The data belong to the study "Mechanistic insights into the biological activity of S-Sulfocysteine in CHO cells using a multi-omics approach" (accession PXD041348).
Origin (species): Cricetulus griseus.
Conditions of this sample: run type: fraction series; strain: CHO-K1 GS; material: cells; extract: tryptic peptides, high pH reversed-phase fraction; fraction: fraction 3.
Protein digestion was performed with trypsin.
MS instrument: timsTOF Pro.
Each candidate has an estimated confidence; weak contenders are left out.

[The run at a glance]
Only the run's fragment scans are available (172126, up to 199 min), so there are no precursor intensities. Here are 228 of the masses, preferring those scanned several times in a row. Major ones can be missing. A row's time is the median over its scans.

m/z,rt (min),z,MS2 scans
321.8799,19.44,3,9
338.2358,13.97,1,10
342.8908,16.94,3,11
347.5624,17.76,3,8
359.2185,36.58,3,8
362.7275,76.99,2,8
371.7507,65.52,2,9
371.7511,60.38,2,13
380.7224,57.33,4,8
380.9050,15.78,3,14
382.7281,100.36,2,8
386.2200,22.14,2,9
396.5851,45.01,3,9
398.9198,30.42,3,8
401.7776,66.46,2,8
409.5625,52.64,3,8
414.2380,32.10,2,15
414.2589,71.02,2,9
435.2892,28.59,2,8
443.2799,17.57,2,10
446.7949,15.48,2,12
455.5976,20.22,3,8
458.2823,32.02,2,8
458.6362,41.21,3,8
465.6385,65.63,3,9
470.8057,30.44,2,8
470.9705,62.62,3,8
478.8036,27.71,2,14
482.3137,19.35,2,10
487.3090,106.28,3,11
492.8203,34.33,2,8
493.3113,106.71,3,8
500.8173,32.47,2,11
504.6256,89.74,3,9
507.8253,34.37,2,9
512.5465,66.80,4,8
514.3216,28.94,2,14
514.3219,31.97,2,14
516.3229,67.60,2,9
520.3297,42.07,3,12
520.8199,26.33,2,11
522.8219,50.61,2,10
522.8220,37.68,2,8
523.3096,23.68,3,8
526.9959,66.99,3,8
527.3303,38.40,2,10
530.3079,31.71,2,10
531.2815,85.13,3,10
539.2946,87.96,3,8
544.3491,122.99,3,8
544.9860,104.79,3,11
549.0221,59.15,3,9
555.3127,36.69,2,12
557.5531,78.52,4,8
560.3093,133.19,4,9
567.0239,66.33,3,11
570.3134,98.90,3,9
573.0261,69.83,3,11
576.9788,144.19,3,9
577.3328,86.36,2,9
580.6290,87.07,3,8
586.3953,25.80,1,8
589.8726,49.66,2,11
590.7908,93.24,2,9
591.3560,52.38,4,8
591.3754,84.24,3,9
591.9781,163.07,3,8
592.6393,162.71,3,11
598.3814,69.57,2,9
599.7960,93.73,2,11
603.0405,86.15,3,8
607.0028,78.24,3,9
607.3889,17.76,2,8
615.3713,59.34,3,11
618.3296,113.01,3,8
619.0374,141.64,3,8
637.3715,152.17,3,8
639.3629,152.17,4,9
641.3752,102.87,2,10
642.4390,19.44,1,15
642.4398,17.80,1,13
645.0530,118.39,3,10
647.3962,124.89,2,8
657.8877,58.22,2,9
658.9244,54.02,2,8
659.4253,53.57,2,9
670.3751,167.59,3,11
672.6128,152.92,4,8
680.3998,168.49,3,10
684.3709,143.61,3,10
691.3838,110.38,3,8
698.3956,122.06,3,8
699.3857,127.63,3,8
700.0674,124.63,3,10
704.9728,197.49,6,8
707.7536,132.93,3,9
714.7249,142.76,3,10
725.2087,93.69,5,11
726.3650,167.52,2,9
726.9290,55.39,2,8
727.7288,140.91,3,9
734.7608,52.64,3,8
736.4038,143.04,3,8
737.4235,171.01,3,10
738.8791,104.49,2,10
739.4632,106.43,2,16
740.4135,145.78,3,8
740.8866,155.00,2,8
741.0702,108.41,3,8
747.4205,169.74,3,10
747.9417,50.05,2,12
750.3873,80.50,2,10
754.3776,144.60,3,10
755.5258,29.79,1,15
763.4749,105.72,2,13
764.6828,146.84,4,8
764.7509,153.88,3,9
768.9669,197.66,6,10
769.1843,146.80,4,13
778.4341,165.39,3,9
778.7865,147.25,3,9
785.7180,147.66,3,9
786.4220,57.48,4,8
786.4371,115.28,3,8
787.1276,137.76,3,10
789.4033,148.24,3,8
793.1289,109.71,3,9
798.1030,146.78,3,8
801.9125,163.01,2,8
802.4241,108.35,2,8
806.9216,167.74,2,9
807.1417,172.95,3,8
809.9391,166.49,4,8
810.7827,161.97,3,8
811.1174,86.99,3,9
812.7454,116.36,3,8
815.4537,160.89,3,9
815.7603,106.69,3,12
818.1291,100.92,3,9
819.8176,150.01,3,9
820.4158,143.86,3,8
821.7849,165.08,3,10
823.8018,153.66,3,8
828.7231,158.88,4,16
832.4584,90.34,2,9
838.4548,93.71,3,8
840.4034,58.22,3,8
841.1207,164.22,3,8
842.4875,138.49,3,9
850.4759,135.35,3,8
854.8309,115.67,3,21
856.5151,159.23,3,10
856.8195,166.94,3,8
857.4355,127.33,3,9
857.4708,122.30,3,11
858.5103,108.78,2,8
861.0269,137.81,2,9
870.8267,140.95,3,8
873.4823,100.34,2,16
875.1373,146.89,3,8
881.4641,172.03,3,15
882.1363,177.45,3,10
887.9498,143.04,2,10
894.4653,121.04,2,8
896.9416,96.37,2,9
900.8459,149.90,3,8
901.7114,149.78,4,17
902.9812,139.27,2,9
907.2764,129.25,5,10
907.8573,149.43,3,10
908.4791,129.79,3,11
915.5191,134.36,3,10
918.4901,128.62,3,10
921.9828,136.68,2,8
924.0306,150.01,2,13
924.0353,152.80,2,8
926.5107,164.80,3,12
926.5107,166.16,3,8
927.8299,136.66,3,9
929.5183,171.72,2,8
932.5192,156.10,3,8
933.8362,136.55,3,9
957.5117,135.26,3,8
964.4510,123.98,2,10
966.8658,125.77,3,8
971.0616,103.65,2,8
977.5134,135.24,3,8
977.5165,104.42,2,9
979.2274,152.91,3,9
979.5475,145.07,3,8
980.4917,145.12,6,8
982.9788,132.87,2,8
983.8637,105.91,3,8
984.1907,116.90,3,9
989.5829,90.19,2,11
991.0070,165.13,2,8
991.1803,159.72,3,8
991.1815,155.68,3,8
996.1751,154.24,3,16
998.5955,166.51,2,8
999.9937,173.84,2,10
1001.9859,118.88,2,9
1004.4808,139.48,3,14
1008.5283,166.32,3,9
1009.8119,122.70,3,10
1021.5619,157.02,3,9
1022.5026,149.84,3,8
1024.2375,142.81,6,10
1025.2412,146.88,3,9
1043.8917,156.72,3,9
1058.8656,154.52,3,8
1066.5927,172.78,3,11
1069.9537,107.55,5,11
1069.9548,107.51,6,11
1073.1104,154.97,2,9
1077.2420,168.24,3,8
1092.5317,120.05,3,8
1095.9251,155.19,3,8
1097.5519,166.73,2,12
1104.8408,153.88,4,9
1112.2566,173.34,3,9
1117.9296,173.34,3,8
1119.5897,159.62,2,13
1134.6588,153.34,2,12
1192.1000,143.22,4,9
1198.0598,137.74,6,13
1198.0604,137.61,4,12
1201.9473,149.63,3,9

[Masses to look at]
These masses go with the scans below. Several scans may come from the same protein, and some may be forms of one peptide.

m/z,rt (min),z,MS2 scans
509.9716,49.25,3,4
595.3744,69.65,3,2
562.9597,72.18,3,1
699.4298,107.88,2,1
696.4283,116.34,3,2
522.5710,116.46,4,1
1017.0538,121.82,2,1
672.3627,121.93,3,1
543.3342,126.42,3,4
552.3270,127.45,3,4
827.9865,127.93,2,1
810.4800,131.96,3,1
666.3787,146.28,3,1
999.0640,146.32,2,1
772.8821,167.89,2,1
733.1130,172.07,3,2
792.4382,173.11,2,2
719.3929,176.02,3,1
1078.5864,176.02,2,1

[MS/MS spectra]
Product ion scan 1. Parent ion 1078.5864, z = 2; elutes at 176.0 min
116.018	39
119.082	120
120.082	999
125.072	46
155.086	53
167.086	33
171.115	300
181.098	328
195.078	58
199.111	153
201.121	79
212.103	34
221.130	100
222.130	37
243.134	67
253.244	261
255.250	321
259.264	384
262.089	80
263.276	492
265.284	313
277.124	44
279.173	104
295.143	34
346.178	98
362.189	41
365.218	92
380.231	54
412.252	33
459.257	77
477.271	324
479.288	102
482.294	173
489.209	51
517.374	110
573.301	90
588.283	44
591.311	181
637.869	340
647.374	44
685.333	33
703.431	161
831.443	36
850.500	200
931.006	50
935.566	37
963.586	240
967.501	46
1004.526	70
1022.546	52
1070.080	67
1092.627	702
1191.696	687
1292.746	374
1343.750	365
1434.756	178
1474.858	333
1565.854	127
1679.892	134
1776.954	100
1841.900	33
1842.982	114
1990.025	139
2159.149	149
Sequence: (+304.21)-LVGEFLEVTC(+57.02)INPTFI
ID confidence: 99%
From: Lysine--tRNA ligase (KARS1, P37879)
Fragment assignments:
120.082 → Imm-F
212.103 → internal-NP
243.134 → internal-LE
279.173 → y2
346.178 → internal-PTF
459.257 → y4-H2O
477.271 → y4
517.374 → b2
573.301 → y5-H2O
591.311 → y5
703.431 → b4
850.500 → b5
963.586 → b6
1070.080 → p-NH3 2+
1092.627 → b7
1191.696 → b8
1292.746 → b9
1434.756 → b10-H2O
1565.854 → b11
1679.892 → b12
1776.954 → b13

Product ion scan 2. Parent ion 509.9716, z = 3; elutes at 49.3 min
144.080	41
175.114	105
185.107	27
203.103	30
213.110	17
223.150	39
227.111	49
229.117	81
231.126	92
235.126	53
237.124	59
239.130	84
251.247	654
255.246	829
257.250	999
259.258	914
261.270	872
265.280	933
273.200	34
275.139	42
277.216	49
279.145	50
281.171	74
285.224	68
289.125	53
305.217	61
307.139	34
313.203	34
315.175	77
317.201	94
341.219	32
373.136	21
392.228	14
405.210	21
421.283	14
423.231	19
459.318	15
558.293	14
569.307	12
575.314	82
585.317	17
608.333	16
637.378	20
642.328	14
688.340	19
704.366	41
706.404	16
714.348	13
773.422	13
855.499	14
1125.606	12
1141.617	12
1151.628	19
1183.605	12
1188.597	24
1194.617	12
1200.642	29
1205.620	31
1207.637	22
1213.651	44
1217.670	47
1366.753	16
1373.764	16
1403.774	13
Sequence: (+304.21)-SK(+304.21)EGLTER
ID confidence: 90%
From: Lysine--tRNA ligase (KARS1, P37879)
Fragment assignments:
305.217 → intact tag
405.210 → y3
558.293 → y5-NH3
575.314 → y5
704.366 → y6

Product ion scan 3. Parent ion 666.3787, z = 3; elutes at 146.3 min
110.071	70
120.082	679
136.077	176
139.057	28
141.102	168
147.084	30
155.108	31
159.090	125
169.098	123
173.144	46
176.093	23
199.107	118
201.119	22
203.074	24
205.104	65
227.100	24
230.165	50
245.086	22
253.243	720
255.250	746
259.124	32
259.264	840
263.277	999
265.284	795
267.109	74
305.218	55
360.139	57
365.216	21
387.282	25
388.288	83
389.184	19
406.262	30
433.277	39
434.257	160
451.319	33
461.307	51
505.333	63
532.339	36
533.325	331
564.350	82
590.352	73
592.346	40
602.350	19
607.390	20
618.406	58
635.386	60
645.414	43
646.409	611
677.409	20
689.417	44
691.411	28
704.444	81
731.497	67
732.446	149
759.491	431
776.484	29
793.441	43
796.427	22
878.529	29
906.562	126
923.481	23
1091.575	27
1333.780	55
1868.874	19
Sequence: (+304.21)-EVLLFPAMK(+304.21)PED
ID confidence: 99%
From: Lysine--tRNA ligase (KARS1, P37879)
Fragment assignments:
120.082 → Imm-F
360.139 → y3
406.262 → a1
434.257 → b1
505.333 → a2
533.325 → b2
635.386 → internal-AMK(+304.21)
646.409 → b3
731.497 → a4
759.491 → b4
906.562 → b5
923.481 → y5
1091.575 → y7

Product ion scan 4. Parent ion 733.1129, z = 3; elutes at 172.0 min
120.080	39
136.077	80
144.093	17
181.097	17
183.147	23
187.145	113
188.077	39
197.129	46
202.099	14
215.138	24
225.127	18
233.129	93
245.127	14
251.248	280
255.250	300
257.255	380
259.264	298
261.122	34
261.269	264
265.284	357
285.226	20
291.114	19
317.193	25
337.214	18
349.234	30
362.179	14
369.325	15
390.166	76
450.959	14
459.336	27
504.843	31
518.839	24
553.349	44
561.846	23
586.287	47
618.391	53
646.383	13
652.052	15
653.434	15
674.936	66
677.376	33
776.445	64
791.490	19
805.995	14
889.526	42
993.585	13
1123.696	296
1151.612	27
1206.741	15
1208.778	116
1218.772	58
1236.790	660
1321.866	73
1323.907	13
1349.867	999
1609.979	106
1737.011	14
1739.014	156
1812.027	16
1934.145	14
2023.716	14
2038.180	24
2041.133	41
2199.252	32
Sequence: (+304.21)-K(+304.21)GELSIIPYEITLL
ID confidence: 45%
Other candidates: something unlisted, 55%
From: Lysine--tRNA ligase (KARS1, P37879), if the peptide is right
Fragment assignments:
136.077 → Imm-Y
187.145 → internal-IT-CO
197.129 → internal-IT-H2O
215.138 → internal-IT
233.129 → internal-PY-CO
261.122 → internal-PY
390.166 → internal-PYE
518.839 → b4 2+
553.349 → b5-H2O 2+
1123.696 → b5
1218.772 → b6-H2O
1236.790 → b6
1321.866 → a7
1349.867 → b7
1609.979 → b9
1739.014 → b10

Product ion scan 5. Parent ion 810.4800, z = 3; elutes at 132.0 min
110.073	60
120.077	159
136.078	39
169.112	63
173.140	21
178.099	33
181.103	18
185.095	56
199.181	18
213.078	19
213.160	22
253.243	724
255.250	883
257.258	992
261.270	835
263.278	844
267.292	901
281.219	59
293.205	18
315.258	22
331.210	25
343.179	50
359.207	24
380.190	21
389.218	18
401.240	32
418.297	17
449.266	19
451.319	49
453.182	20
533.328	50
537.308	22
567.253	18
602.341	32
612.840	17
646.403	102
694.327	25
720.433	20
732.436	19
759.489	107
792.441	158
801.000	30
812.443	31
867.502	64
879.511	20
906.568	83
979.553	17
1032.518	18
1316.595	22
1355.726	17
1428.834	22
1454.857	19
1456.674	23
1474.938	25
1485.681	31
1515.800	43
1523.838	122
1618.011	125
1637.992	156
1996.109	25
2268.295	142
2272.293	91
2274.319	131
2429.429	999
Against scan 3, the neutral mass is about 432.30 Da heavier. Recurring here: scan 3's b2, b3, b4 and b5. Shifted by that mass: scan 3's y3 to 792.441 (y4 here).
Sequence: (+304.21)-EVLLFPAMK(+304.21)PEDK(+304.21)
ID confidence: 90%
From: Lysine--tRNA ligase (KARS1, P37879)
Fragment assignments:
451.319 → y1
533.328 → b2
646.403 → b3
759.489 → b4
792.441 → y4
906.568 → b5
1637.992 → b9
2429.429 → p

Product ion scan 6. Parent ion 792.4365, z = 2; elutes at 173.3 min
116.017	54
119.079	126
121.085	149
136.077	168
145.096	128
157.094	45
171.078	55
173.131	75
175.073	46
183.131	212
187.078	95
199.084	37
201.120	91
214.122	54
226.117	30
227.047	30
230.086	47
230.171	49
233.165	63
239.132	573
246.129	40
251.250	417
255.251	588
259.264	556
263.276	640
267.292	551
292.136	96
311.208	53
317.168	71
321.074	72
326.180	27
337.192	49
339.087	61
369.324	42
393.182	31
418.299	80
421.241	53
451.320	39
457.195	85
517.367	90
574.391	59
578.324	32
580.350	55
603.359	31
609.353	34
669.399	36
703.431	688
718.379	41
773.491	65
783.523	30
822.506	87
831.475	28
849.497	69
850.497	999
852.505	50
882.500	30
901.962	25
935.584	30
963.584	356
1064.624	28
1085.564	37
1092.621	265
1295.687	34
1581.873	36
Against scan 1, the neutral mass is about 572.30 Da lighter. The peaks in common include that scan's b2, b4, b5, b6 and b7.
Sequence: (+304.21)-LVGEFLEVTC(+57.02)I
ID confidence: 99%
From: Lysine--tRNA ligase (KARS1, P37879)
Fragment assignments:
292.136 → y2
393.182 → y3
418.299 → b1
517.367 → b2
574.391 → b3
703.431 → b4
822.506 → a5
850.497 → b5
935.584 → a6
963.584 → b6
1092.621 → b7

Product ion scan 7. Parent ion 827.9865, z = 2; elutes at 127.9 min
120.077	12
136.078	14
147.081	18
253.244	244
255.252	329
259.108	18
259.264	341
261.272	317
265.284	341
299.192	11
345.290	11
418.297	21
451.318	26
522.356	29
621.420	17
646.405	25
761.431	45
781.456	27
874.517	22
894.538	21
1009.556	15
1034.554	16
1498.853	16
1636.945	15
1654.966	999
Sequence: (+304.21)-ILDDIC(+57.02)VAK(+304.21)
ID confidence: 90%
From: Lysine--tRNA ligase (KARS1, P37879)
Fragment assignments:
418.297 → b1
451.318 → y1
522.356 → y2
621.420 → y3
646.405 → b3
761.431 → b4
781.456 → y4
874.517 → b5
894.538 → y5
1009.556 → y6
1034.554 → b6
1654.966 → p

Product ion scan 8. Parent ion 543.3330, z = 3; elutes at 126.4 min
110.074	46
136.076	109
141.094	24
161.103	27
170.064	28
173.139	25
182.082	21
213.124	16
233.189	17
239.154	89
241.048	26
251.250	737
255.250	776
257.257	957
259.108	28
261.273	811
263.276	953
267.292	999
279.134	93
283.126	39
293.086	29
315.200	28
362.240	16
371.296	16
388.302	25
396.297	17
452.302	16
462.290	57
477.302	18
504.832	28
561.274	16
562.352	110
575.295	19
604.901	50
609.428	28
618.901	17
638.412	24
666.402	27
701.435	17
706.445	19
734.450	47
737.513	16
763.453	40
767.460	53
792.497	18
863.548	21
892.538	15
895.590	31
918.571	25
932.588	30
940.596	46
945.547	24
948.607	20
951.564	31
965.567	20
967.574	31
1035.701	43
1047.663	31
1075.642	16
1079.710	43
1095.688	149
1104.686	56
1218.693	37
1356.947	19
Sequence: (+304.21)-K(+304.21)GELSIIPY
ID confidence: 65%
Other candidates: something unlisted, 35%
From: Lysine--tRNA ligase (KARS1, P37879), if the peptide is right
Fragment assignments:
136.076 → Imm-Y
182.082 → y1
279.134 → y2
462.290 → b3 2+
562.352 → b5 2+
618.901 → b6 2+
737.513 → b1
895.590 → a3

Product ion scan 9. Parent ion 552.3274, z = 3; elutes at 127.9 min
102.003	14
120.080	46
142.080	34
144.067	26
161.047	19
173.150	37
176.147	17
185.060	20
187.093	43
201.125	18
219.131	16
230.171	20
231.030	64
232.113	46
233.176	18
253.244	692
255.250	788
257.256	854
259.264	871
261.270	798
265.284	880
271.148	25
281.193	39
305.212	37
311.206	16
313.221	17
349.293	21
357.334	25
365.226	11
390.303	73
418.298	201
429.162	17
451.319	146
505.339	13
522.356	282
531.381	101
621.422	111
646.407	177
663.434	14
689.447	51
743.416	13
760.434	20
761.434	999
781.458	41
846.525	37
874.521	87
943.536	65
The same neutral mass as scan 7, at another charge and at about the same time. Recurring here: that scan's b1, b3, b4, b5, y1, y2, y3 and y4.
Sequence: (+304.21)-ILDDIC(+57.02)VAK(+304.21)
ID confidence: 99%
From: Lysine--tRNA ligase (KARS1, P37879)
Fragment assignments:
305.212 → intact tag
390.303 → a1
418.298 → b1
451.319 → y1
522.356 → y2
531.381 → b2
621.422 → y3
646.407 → b3
761.434 → b4
781.458 → y4
846.525 → a5
874.521 → b5

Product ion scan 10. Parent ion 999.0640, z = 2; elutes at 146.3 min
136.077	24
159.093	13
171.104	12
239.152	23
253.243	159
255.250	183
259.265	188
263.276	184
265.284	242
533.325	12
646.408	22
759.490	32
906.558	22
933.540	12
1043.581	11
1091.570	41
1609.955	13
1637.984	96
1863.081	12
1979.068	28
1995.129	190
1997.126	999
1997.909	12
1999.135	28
Same neutral mass as scan 3, at another charge and at about the same time. Shared peaks include scan 3's b2, b3, b4, b5 and y7.
Sequence: (+304.21)-EVLLFPAMK(+304.21)PED
ID confidence: 90%
From: Lysine--tRNA ligase (KARS1, P37879)
Fragment assignments:
533.325 → b2
646.408 → b3
759.490 → b4
906.558 → b5
1091.570 → y7
1637.984 → b9
1997.126 → p

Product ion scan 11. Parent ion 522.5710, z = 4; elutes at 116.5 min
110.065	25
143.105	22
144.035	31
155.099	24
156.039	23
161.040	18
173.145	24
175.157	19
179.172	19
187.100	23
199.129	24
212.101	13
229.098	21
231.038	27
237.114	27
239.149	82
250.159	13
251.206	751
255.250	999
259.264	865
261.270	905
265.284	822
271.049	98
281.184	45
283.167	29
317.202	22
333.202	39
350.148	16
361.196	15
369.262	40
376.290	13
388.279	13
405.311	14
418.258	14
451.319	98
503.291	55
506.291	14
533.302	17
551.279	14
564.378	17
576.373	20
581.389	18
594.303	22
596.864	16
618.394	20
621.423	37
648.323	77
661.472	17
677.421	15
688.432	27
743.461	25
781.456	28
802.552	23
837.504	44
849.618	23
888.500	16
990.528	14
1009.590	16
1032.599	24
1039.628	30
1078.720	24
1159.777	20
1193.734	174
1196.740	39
Compared with scan 9, this peptide measures about 432.29 Da heavier. Recurring here: that scan's y1, y3 and y4. Shifted by that mass: scan 9's b3 to 1078.720 (b4 here), b4 to 1193.734 (b5 here).
Sequence: (+304.21)-K(+304.21)ILDDIC(+57.02)VAK(+304.21)
ID confidence: 90%
From: Lysine--tRNA ligase (KARS1, P37879)
Fragment assignments:
369.262 → b1 2+
451.319 → y1
621.423 → y3
781.456 → y4
1078.720 → b4
1193.734 → b5

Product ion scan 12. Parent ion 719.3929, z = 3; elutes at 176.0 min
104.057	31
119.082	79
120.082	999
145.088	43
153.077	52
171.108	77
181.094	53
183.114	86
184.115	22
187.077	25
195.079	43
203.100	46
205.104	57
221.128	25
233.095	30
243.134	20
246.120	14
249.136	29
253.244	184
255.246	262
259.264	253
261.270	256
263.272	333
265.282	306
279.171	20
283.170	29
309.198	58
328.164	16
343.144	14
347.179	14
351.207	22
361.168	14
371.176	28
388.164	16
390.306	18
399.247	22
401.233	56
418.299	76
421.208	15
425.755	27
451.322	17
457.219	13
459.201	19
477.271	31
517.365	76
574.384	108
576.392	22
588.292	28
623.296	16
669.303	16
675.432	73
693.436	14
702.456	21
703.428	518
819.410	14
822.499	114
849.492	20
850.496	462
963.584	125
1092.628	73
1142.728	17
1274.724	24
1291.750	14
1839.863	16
Same neutral mass as scan 1, in a different charge state and at about the same time. The peaks in common include scan 1's b2, b4, b5, b6, b7, y2 and y4.
Sequence: (+304.21)-LVGEFLEVTC(+57.02)INPTFI
ID confidence: 99%
From: Lysine--tRNA ligase (KARS1, P37879)
Fragment assignments:
120.082 → Imm-F
243.134 → internal-LE
279.171 → y2
388.164 → internal-C(+57.02)IN
390.306 → a1
418.299 → b1
477.271 → y4
517.365 → b2
574.384 → b3
675.432 → a4
703.428 → b4
822.499 → a5
850.496 → b5
963.584 → b6
1092.628 → b7
1274.724 → b9-H2O

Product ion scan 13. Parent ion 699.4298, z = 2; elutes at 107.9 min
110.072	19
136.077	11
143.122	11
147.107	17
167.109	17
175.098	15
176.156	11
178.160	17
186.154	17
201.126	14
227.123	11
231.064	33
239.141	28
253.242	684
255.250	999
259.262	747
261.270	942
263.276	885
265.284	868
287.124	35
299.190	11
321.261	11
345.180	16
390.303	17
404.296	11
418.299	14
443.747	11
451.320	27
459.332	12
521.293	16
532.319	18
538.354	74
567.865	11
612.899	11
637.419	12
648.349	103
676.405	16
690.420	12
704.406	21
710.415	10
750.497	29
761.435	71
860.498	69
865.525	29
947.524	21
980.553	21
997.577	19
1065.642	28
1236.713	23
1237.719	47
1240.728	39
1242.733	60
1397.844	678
Sequence: (+304.21)-LDDLVSK(+304.21)
ID confidence: 90%
From: Synaptobrevin homolog YKT6 (Ykt6, A0A061IQ45)
Fragment assignments:
390.303 → a1
418.299 → b1
451.320 → y1
538.354 → y2
637.419 → y3
648.349 → b3
690.420 → p-H2O 2+
750.497 → y4
761.435 → b4
860.498 → b5
865.525 → y5
947.524 → b6
980.553 → y6
1397.844 → p

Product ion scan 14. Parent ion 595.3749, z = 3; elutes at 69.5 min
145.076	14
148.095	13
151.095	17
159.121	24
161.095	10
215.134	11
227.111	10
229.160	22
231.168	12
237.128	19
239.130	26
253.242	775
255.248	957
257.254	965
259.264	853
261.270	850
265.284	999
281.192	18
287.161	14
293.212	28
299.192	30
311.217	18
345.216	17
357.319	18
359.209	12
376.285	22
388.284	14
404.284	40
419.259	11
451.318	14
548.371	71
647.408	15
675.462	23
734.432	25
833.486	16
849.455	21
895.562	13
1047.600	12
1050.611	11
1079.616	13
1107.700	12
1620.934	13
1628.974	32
Sequence: (+304.21)-VK(+304.21)VDGEPK(+304.21)
ID confidence: 90%
From: Lysine--tRNA ligase (KARS1, P37879)
Fragment assignments:
359.209 → y4-NH3 2+
376.285 → a1
404.284 → b1
451.318 → y1
548.371 → y2
734.432 → y4
849.455 → y5
1107.700 → b5

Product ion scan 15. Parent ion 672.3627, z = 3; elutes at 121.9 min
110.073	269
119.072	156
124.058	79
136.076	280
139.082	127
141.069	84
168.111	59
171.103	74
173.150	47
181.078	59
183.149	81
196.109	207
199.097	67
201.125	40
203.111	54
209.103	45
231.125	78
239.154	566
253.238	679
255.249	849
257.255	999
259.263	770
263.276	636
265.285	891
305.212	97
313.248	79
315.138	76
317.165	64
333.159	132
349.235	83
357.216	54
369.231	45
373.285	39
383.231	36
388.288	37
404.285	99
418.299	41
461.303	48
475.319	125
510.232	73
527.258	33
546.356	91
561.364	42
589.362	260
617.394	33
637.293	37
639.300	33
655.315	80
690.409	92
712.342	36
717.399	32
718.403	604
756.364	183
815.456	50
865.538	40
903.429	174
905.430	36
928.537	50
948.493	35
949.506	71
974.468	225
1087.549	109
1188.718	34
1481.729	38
Sequence: (+304.21)-VANEPILAFTQGS(-18.01)PER
ID confidence: 55%
Other candidates: (+304.21)-VANEPILAFTQGSPE(-18.01)R, 30%; something unlisted, 15%
From: Multifunctional fusion protein (A0A8C2MZM0)
Fragment assignments, taking the likeliest candidate:
305.212 → intact tag
404.285 → b1
475.319 → b2
510.232 → y5-NH3
527.258 → y5
561.364 → a3
589.362 → b3
655.315 → y6
690.409 → a4
718.403 → b4
756.364 → y7
815.456 → b5
903.429 → y8
928.537 → b6
974.468 → y9
1087.549 → y10

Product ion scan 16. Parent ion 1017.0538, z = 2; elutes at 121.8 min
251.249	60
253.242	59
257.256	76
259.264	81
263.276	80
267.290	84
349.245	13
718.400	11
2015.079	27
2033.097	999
Sequence: (+304.21)-VANEPILAFTQGSPER
ID confidence: 60%
Other candidates: something unlisted, 40%
From: Multifunctional fusion protein (A0A8C2MZM0), if the peptide is right
Fragment assignments:
718.400 → b4
2033.097 → p

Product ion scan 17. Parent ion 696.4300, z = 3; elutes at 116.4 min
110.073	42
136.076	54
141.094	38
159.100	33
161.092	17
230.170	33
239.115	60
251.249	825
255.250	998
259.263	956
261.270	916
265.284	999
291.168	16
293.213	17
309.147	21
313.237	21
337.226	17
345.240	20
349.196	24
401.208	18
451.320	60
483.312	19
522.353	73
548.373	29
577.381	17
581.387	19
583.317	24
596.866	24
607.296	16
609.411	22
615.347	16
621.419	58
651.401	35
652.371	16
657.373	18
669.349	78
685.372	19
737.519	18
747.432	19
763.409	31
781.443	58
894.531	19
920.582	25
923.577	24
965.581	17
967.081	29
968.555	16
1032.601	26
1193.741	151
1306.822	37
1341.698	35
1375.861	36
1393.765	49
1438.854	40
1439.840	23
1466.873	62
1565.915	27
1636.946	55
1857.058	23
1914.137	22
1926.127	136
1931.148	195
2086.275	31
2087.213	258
Same neutral mass as scan 11, at another charge and at about the same time. Shared peaks include that scan's b5, y1, y3 and y4.
Sequence: (+304.21)-K(+304.21)ILDDIC(+57.02)VAK(+304.21)
ID confidence: 90%
From: Lysine--tRNA ligase (KARS1, P37879)
Fragment assignments:
451.320 → y1
522.353 → y2
621.419 → y3
737.519 → b1
781.443 → y4
894.531 → y5
1193.741 → b5
1306.822 → b6
1438.854 → a7
1466.873 → b7
1565.915 → b8
1636.946 → b9

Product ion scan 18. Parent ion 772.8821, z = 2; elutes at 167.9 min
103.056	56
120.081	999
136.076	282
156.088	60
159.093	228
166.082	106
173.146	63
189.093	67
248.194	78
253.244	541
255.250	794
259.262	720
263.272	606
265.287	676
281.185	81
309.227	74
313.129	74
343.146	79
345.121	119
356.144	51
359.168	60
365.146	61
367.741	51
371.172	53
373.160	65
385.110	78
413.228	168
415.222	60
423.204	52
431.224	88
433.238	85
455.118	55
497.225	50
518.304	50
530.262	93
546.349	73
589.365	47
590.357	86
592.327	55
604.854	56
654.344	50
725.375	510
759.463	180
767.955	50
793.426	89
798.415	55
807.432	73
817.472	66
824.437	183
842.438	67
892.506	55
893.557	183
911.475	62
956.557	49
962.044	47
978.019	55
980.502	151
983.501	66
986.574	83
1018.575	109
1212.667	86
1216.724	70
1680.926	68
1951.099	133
Sequence: (+304.21)-AAYDVSSFSFF
ID confidence: 45%
Other candidates: something unlisted, 55%
From: Synaptobrevin homolog YKT6 (Ykt6, A0A061IQ45), if the peptide is right
Fragment assignments:
120.081 → Imm-F
136.076 → Imm-Y
725.375 → b4
824.437 → b5
911.475 → b6
980.502 → b7-H2O

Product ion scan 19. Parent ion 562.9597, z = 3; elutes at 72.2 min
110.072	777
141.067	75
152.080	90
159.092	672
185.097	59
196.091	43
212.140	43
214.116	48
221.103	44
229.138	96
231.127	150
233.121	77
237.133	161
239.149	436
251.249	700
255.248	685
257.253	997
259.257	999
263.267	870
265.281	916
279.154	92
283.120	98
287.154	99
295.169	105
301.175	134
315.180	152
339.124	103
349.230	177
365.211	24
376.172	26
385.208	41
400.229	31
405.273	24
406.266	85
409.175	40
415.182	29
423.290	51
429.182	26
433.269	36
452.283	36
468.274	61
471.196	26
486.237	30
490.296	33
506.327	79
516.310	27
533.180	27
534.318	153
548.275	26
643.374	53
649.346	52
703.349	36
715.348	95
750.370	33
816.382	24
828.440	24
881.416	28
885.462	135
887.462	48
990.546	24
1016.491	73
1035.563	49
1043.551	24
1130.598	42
Sequence: (+304.21)-TQHMGLWEQPR
ID confidence: 99%
From: Alpha-methylacyl-CoA racemase (LOC100758278, A0A3L7I507)
Fragment assignments:
110.072 → Imm-H
159.092 → Imm-W
400.229 → y3
406.266 → b1
486.237 → internal-GLWE
506.327 → a2
516.310 → b2-H2O
534.318 → b2
643.374 → a3
715.348 → y5
828.440 → y6
885.462 → y7
1016.491 → y8

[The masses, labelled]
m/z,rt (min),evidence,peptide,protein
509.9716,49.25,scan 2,(+304.21)-SK(+304.21)EGLTER,KARS1
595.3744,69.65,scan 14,(+304.21)-VK(+304.21)VDGEPK(+304.21),KARS1
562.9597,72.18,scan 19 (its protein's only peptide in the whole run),(+304.21)-TQHMGLWEQPR,Alpha-methylacyl-CoA racemase (A0A3L7I507) (rests on one peptide)
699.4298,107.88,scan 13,(+304.21)-LDDLVSK(+304.21),Ykt6
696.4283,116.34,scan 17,(+304.21)-K(+304.21)ILDDIC(+57.02)VAK(+304.21),KARS1
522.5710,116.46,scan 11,(+304.21)-K(+304.21)ILDDIC(+57.02)VAK(+304.21),KARS1
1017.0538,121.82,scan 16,(+304.21)-VANEPILAFTQGSPER (uncertain),"Multifunctional fusion protein (A0A8C2MZM0), if the peptide is right"
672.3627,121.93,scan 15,(+304.21)-VANEPILAFTQGS(-18.01)PER (site uncertain),Multifunctional fusion protein (A0A8C2MZM0)
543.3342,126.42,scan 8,(+304.21)-K(+304.21)GELSIIPY (uncertain),"KARS1, if the peptide is right"
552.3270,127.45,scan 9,(+304.21)-ILDDIC(+57.02)VAK(+304.21),KARS1
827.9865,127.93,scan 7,(+304.21)-ILDDIC(+57.02)VAK(+304.21),KARS1
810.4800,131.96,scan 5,(+304.21)-EVLLFPAMK(+304.21)PEDK(+304.21),KARS1
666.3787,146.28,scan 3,(+304.21)-EVLLFPAMK(+304.21)PED,KARS1
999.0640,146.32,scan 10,(+304.21)-EVLLFPAMK(+304.21)PED,KARS1
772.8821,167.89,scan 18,(+304.21)-AAYDVSSFSFF (only a guess),"Ykt6, if the peptide is right"
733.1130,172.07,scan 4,(+304.21)-K(+304.21)GELSIIPYEITLL (only a guess),"KARS1, if the peptide is right"
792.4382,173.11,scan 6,(+304.21)-LVGEFLEVTC(+57.02)I,KARS1
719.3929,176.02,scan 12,(+304.21)-LVGEFLEVTC(+57.02)INPTFI,KARS1
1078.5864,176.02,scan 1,(+304.21)-LVGEFLEVTC(+57.02)INPTFI,KARS1

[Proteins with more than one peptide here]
- Scans 1, 2, 3, 5, 6, 7, 9, 10, 11, 12, 14 and 17: 8 peptides of Lysine--tRNA ligase (KARS1, P37879). These scans cover residues 9-16, 421-430, 447-462, 478-485 and 566-578 of its 597 residues. Scans 4 and 8 may belong here too.